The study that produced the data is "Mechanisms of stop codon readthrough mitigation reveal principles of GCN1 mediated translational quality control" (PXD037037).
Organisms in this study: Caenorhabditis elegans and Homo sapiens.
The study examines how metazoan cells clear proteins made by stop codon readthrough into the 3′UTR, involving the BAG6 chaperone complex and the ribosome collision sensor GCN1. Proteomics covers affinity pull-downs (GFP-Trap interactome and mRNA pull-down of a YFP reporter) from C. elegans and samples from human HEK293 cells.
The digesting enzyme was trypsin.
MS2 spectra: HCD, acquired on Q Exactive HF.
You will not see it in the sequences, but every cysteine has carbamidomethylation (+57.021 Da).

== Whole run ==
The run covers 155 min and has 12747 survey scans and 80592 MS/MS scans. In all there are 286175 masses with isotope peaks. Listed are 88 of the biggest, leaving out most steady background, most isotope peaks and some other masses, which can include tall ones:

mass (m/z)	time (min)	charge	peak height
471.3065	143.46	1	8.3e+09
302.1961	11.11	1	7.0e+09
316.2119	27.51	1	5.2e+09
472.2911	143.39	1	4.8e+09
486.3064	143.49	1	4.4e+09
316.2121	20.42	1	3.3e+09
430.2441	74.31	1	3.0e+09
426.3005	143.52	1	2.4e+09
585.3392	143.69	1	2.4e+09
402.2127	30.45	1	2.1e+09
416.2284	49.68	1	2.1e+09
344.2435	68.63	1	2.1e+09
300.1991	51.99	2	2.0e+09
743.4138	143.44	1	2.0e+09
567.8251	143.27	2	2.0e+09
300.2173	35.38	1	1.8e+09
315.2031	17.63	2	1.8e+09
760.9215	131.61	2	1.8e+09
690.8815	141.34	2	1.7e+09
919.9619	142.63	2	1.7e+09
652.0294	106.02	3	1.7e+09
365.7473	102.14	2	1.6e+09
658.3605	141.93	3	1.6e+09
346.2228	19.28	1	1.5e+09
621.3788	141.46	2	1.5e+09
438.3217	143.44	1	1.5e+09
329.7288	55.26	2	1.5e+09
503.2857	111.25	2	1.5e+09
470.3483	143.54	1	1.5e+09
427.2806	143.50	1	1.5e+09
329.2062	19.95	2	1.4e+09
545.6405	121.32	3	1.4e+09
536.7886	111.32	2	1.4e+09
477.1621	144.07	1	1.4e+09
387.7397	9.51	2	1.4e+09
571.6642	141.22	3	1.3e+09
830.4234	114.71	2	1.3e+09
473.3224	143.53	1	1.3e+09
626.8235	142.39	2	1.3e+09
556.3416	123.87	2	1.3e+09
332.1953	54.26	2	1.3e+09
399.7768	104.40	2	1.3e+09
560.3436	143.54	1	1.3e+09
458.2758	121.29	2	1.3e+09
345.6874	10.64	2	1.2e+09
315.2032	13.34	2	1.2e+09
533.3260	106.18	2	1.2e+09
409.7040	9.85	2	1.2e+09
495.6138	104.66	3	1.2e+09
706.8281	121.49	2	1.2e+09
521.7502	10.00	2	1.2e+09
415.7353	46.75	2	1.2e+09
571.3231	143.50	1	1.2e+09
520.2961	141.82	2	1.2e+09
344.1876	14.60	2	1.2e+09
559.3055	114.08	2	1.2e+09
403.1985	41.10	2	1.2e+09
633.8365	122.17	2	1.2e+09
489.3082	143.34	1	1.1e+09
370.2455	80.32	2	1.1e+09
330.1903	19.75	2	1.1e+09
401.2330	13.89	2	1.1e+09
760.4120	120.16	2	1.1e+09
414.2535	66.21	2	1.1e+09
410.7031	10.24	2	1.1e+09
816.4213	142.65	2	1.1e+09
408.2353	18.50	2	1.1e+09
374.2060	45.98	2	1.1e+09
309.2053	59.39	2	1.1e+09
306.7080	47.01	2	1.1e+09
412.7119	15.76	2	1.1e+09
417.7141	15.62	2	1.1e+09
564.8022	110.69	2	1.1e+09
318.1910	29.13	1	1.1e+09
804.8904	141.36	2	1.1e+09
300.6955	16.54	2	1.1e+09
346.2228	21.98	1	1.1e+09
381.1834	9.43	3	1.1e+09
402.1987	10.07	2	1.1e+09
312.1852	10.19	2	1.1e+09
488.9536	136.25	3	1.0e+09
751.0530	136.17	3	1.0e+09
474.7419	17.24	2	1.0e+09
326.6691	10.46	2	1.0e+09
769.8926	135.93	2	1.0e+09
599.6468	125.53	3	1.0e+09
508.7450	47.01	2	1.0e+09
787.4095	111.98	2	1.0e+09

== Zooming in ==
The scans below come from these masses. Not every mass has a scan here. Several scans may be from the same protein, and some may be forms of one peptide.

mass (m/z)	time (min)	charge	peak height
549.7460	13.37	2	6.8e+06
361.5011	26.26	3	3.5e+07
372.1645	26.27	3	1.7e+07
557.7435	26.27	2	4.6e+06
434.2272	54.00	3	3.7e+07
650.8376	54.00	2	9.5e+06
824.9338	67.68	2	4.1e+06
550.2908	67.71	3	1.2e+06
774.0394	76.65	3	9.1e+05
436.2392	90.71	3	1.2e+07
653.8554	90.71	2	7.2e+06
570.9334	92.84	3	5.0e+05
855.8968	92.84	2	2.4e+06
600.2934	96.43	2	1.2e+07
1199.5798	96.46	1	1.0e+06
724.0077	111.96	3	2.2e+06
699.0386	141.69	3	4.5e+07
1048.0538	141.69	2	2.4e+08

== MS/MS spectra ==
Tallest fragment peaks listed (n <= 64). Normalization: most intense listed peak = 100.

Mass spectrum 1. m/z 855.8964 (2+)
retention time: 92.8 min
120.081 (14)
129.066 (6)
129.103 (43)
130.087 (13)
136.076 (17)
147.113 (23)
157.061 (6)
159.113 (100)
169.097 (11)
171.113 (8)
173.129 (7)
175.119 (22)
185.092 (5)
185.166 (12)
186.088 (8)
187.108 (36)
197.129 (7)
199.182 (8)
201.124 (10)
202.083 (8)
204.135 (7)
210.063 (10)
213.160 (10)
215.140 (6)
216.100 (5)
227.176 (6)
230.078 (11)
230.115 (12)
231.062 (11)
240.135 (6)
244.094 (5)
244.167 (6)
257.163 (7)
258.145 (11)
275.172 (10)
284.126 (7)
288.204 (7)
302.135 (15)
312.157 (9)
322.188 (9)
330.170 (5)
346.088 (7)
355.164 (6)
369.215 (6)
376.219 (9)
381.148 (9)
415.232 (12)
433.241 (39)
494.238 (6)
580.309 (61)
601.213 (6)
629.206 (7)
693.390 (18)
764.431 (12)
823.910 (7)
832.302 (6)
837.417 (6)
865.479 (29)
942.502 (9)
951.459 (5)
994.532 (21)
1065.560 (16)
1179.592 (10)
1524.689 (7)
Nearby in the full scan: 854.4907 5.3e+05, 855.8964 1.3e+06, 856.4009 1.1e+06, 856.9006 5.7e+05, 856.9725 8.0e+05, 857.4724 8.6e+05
Peaks accounted for: y1 = 147.113 | y2 = 275.172 | y3 = 376.219 | y4 = 433.241 | y5 = 580.309 | y6 = 693.390 | y7 = 764.431 | y8 = 865.479 | y10 = 1065.560 | y11 = 1179.592 | y14 = 1524.689 | b2 = 187.108 | b3 = 302.135 | y1-H2O = 129.103 | y1-NH3 = 130.087 | y2-H2O = 257.163 | y2-NH3 = 258.145 | y4-H2O = 415.232 | b2-H2O = 169.097 | b3-H2O = 284.126 | b6-NH3 = 629.206 | a2 = 159.113 | int(NA) = 186.088 | int(DN-CO) = 202.083 | int(DN) = 230.078 | int(TQ) = 230.115 | int(DD) = 231.062 | int(DDD) = 346.088 | imm(F) = 120.081
Interpretation: SVDDDNAETAIFGTQK
Confidence in the match: 99%
Protein: Atypical kinase coq-8, mitochondrial (coq-8, Q18486)

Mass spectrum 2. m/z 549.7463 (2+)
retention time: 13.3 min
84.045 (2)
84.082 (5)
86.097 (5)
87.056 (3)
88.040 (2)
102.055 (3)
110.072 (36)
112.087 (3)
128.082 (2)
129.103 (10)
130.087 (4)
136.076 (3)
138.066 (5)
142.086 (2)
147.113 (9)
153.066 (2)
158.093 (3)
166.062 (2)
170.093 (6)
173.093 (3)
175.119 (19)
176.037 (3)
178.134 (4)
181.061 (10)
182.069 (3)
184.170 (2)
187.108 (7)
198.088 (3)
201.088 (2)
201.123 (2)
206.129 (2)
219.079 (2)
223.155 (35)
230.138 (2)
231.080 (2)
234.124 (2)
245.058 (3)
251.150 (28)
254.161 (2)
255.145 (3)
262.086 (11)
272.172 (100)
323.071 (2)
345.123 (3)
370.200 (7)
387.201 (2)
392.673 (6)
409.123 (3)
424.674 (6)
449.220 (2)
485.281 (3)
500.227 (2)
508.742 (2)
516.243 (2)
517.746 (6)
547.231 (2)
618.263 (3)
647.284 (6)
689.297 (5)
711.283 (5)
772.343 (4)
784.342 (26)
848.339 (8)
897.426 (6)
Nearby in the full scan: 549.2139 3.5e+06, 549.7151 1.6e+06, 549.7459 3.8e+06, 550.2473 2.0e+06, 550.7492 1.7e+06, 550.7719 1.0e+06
Peaks accounted for: y1 = 175.119 | y5 = 711.283 | y6 = 848.339 | y6^2 = 424.674 | b2 = 251.150 | y1-NH3 = 158.093 | y5-CH4SO = 647.284 | y6-CH4SO = 784.342 | y6-CH4SO^2 = 392.673 | y7-CH4SO = 897.426 | b3-H2O = 370.200 | a2 = 223.155 | prec-CH4SO^2 = 517.746 | imm(E-H2O) = 84.045 | imm(L/I) = 86.097 | imm(E) = 102.055 | imm(H) = 110.072 | imm(R-NH3) = 112.087
Interpretation: HLHM[Oxidation]EMER
Confidence in the match: 65%
Other candidates: HLHMEM[Oxidation]ER (25%)
Protein: Large ribosomal subunit protein uL6 (rpl-9, Q95Y90)
Further peaks fit a co-eluting peptide: NM[Oxidation]M[Oxidation]AACDPR, 2+, precursor 549.21. Ions: b2 = 262.086 | y2 = 272.172 | y3 = 387.201 | b3 = 409.123 | y4 = 547.231 | y5 = 618.263

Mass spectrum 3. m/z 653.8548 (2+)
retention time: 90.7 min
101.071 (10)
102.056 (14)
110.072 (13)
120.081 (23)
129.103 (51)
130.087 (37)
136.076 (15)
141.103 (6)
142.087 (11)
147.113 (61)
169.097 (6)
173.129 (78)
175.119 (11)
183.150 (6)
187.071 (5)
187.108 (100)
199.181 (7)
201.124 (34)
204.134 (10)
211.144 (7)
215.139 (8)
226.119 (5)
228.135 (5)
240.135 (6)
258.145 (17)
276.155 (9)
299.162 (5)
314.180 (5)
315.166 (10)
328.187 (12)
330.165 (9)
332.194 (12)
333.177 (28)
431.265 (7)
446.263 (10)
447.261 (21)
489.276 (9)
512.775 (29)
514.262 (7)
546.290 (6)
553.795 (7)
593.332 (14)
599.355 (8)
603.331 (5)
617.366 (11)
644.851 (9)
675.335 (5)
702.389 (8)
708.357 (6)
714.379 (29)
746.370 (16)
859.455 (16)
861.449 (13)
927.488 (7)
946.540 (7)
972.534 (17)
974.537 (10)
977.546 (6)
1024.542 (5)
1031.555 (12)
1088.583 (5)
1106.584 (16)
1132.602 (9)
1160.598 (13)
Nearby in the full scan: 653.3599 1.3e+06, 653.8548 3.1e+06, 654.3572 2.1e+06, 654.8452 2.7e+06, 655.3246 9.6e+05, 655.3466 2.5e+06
Peaks accounted for: y1 = 147.113 | y2 = 276.155 | y3 = 333.177 | y4 = 446.263 | y5 = 593.332 | y6 = 708.357 | y8 = 977.546 | y8^2 = 489.276 | y9 = 1106.584 | y9^2 = 553.795 | y10^2 = 603.331 | b2 = 201.124 | b3 = 330.165 | b5 = 599.355 | b6 = 714.379 | b7 = 861.449 | b8 = 974.537 | b9 = 1031.555 | b10 = 1160.598 | y1-H2O = 129.103 | y1-NH3 = 130.087 | y2-H2O = 258.145 | y3-H2O = 315.166 | y9-H2O = 1088.583 | a2 = 173.129 | a8 = 946.540 | a10 = 1132.602 | prec-H2O^2 = 644.851 | int(GE) = 187.071 | int(EIRN[Deamidated]) = 514.262 | imm(E) = 102.056 | imm(F) = 120.081
Interpretation: TVEIRN[Deamidated]FLGEK
Confidence in the match: 99%
Protein: Large ribosomal subunit protein uL6 (rpl-9, Q95Y90)

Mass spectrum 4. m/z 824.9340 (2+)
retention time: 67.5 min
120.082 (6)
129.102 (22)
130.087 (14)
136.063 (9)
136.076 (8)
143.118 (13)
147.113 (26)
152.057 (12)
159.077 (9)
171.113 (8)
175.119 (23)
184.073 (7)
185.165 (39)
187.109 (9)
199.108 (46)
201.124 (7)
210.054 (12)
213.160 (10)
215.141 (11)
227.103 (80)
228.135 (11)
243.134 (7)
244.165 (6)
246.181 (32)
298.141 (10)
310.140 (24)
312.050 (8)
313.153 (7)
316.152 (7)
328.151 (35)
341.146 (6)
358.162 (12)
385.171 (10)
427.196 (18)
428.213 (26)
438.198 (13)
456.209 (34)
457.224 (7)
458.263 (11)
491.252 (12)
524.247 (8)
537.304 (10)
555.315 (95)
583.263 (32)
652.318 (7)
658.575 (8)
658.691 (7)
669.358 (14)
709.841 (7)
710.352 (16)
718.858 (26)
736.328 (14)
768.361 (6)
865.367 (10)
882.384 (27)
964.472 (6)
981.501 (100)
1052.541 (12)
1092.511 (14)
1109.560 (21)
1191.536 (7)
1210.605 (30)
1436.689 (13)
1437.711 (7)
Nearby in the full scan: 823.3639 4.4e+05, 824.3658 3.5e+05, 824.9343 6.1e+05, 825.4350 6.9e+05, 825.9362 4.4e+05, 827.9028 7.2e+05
Peaks accounted for: y1 = 147.113 | y2 = 246.181 | y4 = 458.263 | y5 = 555.315 | y6 = 669.358 | y9 = 981.501 | y9^2 = 491.252 | y10 = 1052.541 | y11 = 1109.560 | y12 = 1210.605 | y14^2 = 718.858 | b2 = 213.160 | y1-H2O = 129.102 | y1-NH3 = 130.087 | y5-H2O = 537.304 | y9-NH3 = 964.472 | a2 = 185.165 | int(TG) = 159.077 | int(PE-CO) = 199.108 | int(PE) = 227.103 | int(PPD) = 310.140 | int(PSQ) = 313.153 | int(PET) = 328.151 | int(PETG) = 385.171 | int(PSQN) = 427.196 | int(PETGA) = 456.209 | int(PSQNP) = 524.247
Interpretation: VIPETGAPSQNPPDVK
Confidence in the match: 99%
Protein: 2-oxoglutarate dehydrogenase, mitochondrial (ogdh-1, O61199)

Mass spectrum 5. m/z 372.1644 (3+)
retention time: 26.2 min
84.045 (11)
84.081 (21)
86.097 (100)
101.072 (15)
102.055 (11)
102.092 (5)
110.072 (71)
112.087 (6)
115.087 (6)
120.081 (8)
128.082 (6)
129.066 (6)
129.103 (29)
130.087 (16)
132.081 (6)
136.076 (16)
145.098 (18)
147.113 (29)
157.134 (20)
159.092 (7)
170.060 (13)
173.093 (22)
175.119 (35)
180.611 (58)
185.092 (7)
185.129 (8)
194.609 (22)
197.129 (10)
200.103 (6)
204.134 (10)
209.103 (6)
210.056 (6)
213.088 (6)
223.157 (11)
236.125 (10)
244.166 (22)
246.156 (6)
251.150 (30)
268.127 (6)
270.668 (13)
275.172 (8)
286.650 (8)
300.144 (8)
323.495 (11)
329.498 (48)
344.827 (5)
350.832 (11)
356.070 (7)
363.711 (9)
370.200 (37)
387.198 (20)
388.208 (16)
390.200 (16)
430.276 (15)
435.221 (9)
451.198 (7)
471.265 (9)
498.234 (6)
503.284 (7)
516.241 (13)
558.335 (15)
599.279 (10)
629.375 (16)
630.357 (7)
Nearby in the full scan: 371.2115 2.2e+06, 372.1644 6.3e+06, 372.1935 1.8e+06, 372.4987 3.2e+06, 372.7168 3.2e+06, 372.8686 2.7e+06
Peaks accounted for: y1 = 175.119 | y3 = 451.198 | b2 = 251.150 | b3 = 388.208 | b3^2 = 194.609 | b4^2 = 268.127 | y3-CH4SO = 387.198 | y4-CH4SO = 516.241 | b3-H2O = 370.200 | a2 = 223.157 | prec-CH4SO^3 = 350.832 | imm(E-H2O) = 84.045 | imm(L/I) = 86.097 | imm(E) = 102.055 | imm(H) = 110.072 | imm(R-NH3) = 112.087
Interpretation: HLHM[Oxidation]EM[Oxidation]ER
Confidence in the match: 98%
Protein: Large ribosomal subunit protein uL6 (rpl-9, Q95Y90)

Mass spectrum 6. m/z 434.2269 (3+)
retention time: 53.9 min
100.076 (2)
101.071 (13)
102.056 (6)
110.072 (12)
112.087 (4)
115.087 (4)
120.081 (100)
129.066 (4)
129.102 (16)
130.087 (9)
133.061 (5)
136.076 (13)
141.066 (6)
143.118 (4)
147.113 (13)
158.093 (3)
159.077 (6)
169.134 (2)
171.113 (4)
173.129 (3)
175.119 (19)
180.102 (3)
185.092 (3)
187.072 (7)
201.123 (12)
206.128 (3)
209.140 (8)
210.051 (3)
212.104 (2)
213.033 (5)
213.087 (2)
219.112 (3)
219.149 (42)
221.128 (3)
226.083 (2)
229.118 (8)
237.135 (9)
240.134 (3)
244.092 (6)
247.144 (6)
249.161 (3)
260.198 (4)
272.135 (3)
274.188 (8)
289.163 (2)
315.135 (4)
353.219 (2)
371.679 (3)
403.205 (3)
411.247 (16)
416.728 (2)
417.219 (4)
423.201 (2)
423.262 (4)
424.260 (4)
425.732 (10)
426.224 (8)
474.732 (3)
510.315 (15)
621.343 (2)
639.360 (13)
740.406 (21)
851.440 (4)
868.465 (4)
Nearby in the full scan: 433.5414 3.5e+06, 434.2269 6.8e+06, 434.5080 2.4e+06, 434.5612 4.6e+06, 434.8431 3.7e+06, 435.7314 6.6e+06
Peaks accounted for: y1 = 175.119 | y2 = 274.188 | y3 = 411.247 | y3^2 = 206.128 | y4 = 510.315 | y5 = 639.360 | y6 = 740.406 | y7 = 868.465 | b2 = 247.144 | y1-NH3 = 158.093 | y5-H2O = 621.343 | y7-NH3 = 851.440 | y7-H2O^2 = 425.732 | y7-NH3^2 = 426.224 | a2 = 219.149 | int(VA-CO) = 143.118 | int(AD-CO) = 159.077 | int(VA) = 171.113 | int(AD) = 187.072 | int(EV-CO) = 201.123 | int(VH-CO) = 209.140 | int(EV) = 229.118 | int(VH) = 237.135 | int(DQ) = 244.092 | imm(Q) = 101.071 | imm(E) = 102.056 | imm(H) = 110.072 | imm(R-NH3) = 112.087 | imm(F) = 120.081
Interpretation: FVADQTEVHVR
Confidence in the match: 99%
Protein: Probable dolichyl-diphosphooligosaccharide--protein glycosyltransferase subunit 3 (ZK686.3, P34669)

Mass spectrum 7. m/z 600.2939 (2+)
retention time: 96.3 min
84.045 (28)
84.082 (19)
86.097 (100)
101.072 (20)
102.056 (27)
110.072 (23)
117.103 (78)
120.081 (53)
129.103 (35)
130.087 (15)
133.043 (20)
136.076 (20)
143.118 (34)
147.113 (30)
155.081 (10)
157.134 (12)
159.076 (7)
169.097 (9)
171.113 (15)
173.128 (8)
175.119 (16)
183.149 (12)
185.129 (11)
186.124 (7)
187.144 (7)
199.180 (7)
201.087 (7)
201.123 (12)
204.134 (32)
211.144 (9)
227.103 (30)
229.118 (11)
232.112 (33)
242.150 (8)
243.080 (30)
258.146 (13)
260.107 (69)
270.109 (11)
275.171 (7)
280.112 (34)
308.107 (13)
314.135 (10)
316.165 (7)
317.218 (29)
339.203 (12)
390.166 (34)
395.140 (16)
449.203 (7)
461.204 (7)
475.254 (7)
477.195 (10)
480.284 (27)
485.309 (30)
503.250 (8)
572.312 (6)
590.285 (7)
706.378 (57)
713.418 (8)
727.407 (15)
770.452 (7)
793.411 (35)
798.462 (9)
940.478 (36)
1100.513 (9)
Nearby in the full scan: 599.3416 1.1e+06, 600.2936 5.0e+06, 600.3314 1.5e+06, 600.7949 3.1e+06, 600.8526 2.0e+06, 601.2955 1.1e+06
Peaks accounted for: y1 = 147.113 | y2 = 204.134 | y3 = 317.218 | y4 = 480.284 | y6 = 706.378 | y7 = 793.411 | y8 = 940.478 | y9 = 1100.513 | b2 = 260.107 | y1-H2O = 129.103 | y1-NH3 = 130.087 | y2-H2O = 186.124 | a2 = 232.112 | int(LG-CO) = 143.118 | int(LG) = 171.113 | int(PE) = 227.103 | int(CF-CO) = 280.112 | int(CF) = 308.107 | int(SPE) = 314.135 | int(PEY) = 390.166 | int(CFS) = 395.140 | int(FSPE) = 461.204 | int(SPEY) = 477.195 | int(PEYL) = 503.250 | imm(E-H2O) = 84.045 | imm(K-NH3) = 84.082 | imm(L/I) = 86.097 | imm(E) = 102.056 | imm(F) = 120.081 | imm(C(cam)) = 133.043 | imm(Y) = 136.076
Interpretation: VCFSPEYLGK
Confidence in the match: 99%
Protein: Cytochrome b (ctb-1, P24890)

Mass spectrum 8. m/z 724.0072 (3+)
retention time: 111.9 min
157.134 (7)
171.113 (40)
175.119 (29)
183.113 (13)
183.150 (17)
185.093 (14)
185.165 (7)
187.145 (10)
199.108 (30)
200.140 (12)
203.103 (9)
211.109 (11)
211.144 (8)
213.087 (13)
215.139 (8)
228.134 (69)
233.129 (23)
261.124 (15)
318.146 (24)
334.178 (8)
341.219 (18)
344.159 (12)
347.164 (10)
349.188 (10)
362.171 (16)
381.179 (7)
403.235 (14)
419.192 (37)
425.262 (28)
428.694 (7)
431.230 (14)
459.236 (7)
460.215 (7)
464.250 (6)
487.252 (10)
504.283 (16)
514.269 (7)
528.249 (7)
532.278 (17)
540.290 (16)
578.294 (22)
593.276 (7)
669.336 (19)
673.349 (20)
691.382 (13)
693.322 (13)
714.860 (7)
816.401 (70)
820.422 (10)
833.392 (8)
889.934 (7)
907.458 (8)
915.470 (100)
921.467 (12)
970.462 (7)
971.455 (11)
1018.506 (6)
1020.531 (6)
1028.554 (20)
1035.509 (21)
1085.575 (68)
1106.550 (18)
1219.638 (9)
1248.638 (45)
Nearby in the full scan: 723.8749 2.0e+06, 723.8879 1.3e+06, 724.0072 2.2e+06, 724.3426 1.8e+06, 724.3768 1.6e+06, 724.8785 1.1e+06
Peaks accounted for: y3 = 381.179 | y4 = 528.249 | y8 = 971.455 | y16^2 = 970.462 | y4-CH4SO = 464.250 | y6-CH4SO = 691.382 | y9-CH4SO = 1020.531 | b2-H2O = 213.087 | a2 = 203.103
Interpretation: ETPLSEEHYITDVQFSM[Oxidation]K
Confidence in the match: 60%
Protein: Nuclear protein localization protein 4 homolog 1 (npl-4.1, H2KYU6) (or a close relative), if the peptide is right
Further peaks fit a co-eluting peptide: TPYGIVFEDIHR, 2+, precursor 723.87. Ions: y1 = 175.119 | b2 = 199.108 | b3 = 362.171 | b4 = 419.192 | y3 = 425.262 | b5 = 532.278 | y4 = 540.290 | y5 = 669.336 | y6 = 816.401 | b8 = 907.458 | y7 = 915.470 | y8 = 1028.554 | y9 = 1085.575 | y10 = 1248.638

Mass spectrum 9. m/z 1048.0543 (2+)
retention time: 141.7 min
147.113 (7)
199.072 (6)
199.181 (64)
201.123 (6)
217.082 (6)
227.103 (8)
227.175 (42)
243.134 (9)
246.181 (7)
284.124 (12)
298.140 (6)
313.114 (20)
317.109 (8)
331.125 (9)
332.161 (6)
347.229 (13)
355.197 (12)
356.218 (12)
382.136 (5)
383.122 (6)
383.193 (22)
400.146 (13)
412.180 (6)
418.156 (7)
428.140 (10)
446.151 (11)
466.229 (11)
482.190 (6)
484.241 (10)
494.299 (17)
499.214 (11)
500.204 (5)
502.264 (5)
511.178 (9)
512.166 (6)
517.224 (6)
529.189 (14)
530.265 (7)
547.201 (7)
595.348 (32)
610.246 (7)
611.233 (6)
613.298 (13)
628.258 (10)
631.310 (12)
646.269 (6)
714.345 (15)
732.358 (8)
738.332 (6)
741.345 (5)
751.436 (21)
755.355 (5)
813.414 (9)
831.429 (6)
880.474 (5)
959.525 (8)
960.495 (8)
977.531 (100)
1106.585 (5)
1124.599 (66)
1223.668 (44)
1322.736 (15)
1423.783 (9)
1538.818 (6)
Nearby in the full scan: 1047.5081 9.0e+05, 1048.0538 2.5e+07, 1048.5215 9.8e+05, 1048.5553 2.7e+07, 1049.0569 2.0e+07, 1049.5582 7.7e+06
Peaks accounted for: y1 = 147.113 | y2 = 246.181 | y3 = 347.229 | y4 = 494.299 | y5 = 595.348 | y7 = 751.436 | y8 = 880.474 | y9 = 977.531 | y10 = 1124.599 | y11 = 1223.668 | y12 = 1322.736 | y13 = 1423.783 | y14 = 1538.818 | b2 = 227.175 | b3 = 356.218 | y9-H2O = 959.525 | y10-H2O = 1106.585 | b7-H2O = 755.355 | a2 = 199.181 | int(ES-H2O) = 199.072 | int(TV) = 201.123 | int(ES) = 217.082 | int(PE) = 227.103 | int(IE) = 243.134 | int(PEG) = 284.124 | int(ESN-H2O) = 313.114 | int(SND) = 317.109 | int(ESN) = 331.125 | int(PEGV) = 383.193 | int(SNDT) = 418.156 | int(ESND) = 446.151 | int(PEGVT) = 484.241 | int(PEGVTF) = 631.310
Interpretation: LIESNDTVVFPEGVTFTVK
Confidence in the match: 99%
Protein: Large ribosomal subunit protein uL6 (rpl-9, Q95Y90)

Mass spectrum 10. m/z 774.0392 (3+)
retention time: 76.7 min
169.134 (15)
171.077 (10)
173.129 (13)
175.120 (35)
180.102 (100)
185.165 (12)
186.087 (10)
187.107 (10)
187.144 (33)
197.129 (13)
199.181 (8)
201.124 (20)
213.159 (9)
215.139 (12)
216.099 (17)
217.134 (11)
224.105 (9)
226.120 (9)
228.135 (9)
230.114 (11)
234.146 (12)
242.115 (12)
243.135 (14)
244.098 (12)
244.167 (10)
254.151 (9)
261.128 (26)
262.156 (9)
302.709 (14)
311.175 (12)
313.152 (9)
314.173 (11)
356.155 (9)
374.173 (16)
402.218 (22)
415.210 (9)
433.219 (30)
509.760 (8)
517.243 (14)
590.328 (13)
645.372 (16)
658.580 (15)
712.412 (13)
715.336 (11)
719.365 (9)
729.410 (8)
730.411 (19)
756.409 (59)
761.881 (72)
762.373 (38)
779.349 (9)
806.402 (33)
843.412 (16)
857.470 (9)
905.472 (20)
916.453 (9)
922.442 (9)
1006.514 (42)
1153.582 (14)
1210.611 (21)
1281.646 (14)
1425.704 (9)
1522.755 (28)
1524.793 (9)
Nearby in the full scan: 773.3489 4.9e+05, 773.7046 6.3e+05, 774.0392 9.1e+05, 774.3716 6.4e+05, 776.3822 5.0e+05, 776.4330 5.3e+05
Peaks accounted for: y5 = 590.328 | y6 = 719.365 | y7 = 806.402 | y8 = 905.472 | y9 = 1006.514 | y10 = 1153.582 | y11 = 1210.611 | y12 = 1281.646 | y14 = 1425.704 | y15 = 1522.755 | y15^2 = 761.881 | y16^2 = 843.412 | y18^2 = 922.442 | b2 = 261.128 | b2-CH4SO = 197.129 | b7-H2O = 779.349 | int(GSA) = 216.099 | int(PGS-H2O) = 224.105 | int(PGS) = 242.115 | int(PGSA) = 313.152 | int(PGSAGF) = 517.243
Interpretation: LM[Oxidation]SQGTYPGSAGFTVSETGERK as its M+1 isotope
Confidence in the match: 99%
Protein: Atypical kinase coq-8, mitochondrial (coq-8, Q18486)

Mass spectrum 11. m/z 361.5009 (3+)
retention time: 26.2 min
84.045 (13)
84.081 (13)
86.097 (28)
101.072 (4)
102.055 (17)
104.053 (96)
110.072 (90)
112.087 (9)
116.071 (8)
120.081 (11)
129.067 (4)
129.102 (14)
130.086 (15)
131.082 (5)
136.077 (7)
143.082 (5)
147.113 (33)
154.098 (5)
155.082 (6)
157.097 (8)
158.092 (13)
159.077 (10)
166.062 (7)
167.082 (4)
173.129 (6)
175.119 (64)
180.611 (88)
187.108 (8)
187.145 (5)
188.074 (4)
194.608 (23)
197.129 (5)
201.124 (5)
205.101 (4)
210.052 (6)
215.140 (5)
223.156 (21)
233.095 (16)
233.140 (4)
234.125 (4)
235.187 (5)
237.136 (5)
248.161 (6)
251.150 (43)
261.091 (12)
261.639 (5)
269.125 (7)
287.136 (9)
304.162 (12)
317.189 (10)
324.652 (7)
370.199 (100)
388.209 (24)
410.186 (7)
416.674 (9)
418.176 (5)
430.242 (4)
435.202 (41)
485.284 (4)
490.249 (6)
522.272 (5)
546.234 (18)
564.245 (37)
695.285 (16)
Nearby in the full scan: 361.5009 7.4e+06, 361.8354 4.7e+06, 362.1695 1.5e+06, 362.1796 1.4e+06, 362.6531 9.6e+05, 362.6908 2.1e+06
Relative to scan 5, this peptide measures about 31.99 Da lighter. Shared peaks include scan 5's b2, b3, b3^2 and y1.
Peaks accounted for: y1 = 175.119 | y2 = 304.162 | y3 = 435.202 | y4 = 564.245 | y5 = 695.285 | y6^2 = 416.674 | b2 = 251.150 | b3 = 388.209 | b3^2 = 194.608 | b5^2 = 324.652 | y1-NH3 = 158.092 | y2-NH3 = 287.136 | y3-NH3 = 418.176 | y4-H2O = 546.234 | b2-H2O = 233.140 | b3-H2O = 370.199 | a2 = 223.156 | int(ME-CO) = 233.095 | int(ME) = 261.091 | imm(E-H2O) = 84.045 | imm(L/I) = 86.097 | imm(E) = 102.055 | imm(M) = 104.053 | imm(H) = 110.072 | imm(R-NH3) = 112.087
Interpretation: HLHMEMER
Confidence in the match: 99%
Protein: Large ribosomal subunit protein uL6 (rpl-9, Q95Y90)

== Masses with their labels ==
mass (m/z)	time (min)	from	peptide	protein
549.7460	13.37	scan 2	HLHM[Oxidation]EMER (site uncertain)	rpl-9
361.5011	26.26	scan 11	HLHMEMER	rpl-9
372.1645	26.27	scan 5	HLHM[Oxidation]EM[Oxidation]ER	rpl-9
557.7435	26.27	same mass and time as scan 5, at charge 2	HLHM[Oxidation]EM[Oxidation]ER	rpl-9
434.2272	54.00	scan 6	FVADQTEVHVR	ZK686.3
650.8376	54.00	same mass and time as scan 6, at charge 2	FVADQTEVHVR	ZK686.3
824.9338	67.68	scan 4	VIPETGAPSQNPPDVK	ogdh-1
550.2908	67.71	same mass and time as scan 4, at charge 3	VIPETGAPSQNPPDVK	ogdh-1
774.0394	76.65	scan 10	LM[Oxidation]SQGTYPGSAGFTVSETGERK as its M+1 isotope	coq-8
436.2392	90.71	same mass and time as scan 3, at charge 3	TVEIRN[Deamidated]FLGEK	rpl-9
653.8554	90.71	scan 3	TVEIRN[Deamidated]FLGEK	rpl-9
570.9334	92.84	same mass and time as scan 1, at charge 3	SVDDDNAETAIFGTQK	coq-8
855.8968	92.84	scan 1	SVDDDNAETAIFGTQK	coq-8
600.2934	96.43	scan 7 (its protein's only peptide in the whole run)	VCFSPEYLGK	ctb-1 (rests on one peptide)
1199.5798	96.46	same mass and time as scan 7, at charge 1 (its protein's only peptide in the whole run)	VCFSPEYLGK	ctb-1 (rests on one peptide)
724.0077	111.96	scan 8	ETPLSEEHYITDVQFSM[Oxidation]K (uncertain)	npl-4.1 (or a close relative), if the peptide is right
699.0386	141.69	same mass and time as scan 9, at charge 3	LIESNDTVVFPEGVTFTVK	rpl-9
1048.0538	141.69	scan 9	LIESNDTVVFPEGVTFTVK	rpl-9

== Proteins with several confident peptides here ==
- Scans 1 and 10: 2 peptides of Atypical kinase coq-8, mitochondrial (coq-8, Q18486). These scans cover residues 100-121 and 257-272 of its 755 residues.
- Scans 2, 3, 5, 9 and 11: 3 peptides of Large ribosomal subunit protein uL6 (rpl-9, Q95Y90). These scans cover residues 3-21, 40-47 and 109-119 of its 189 residues.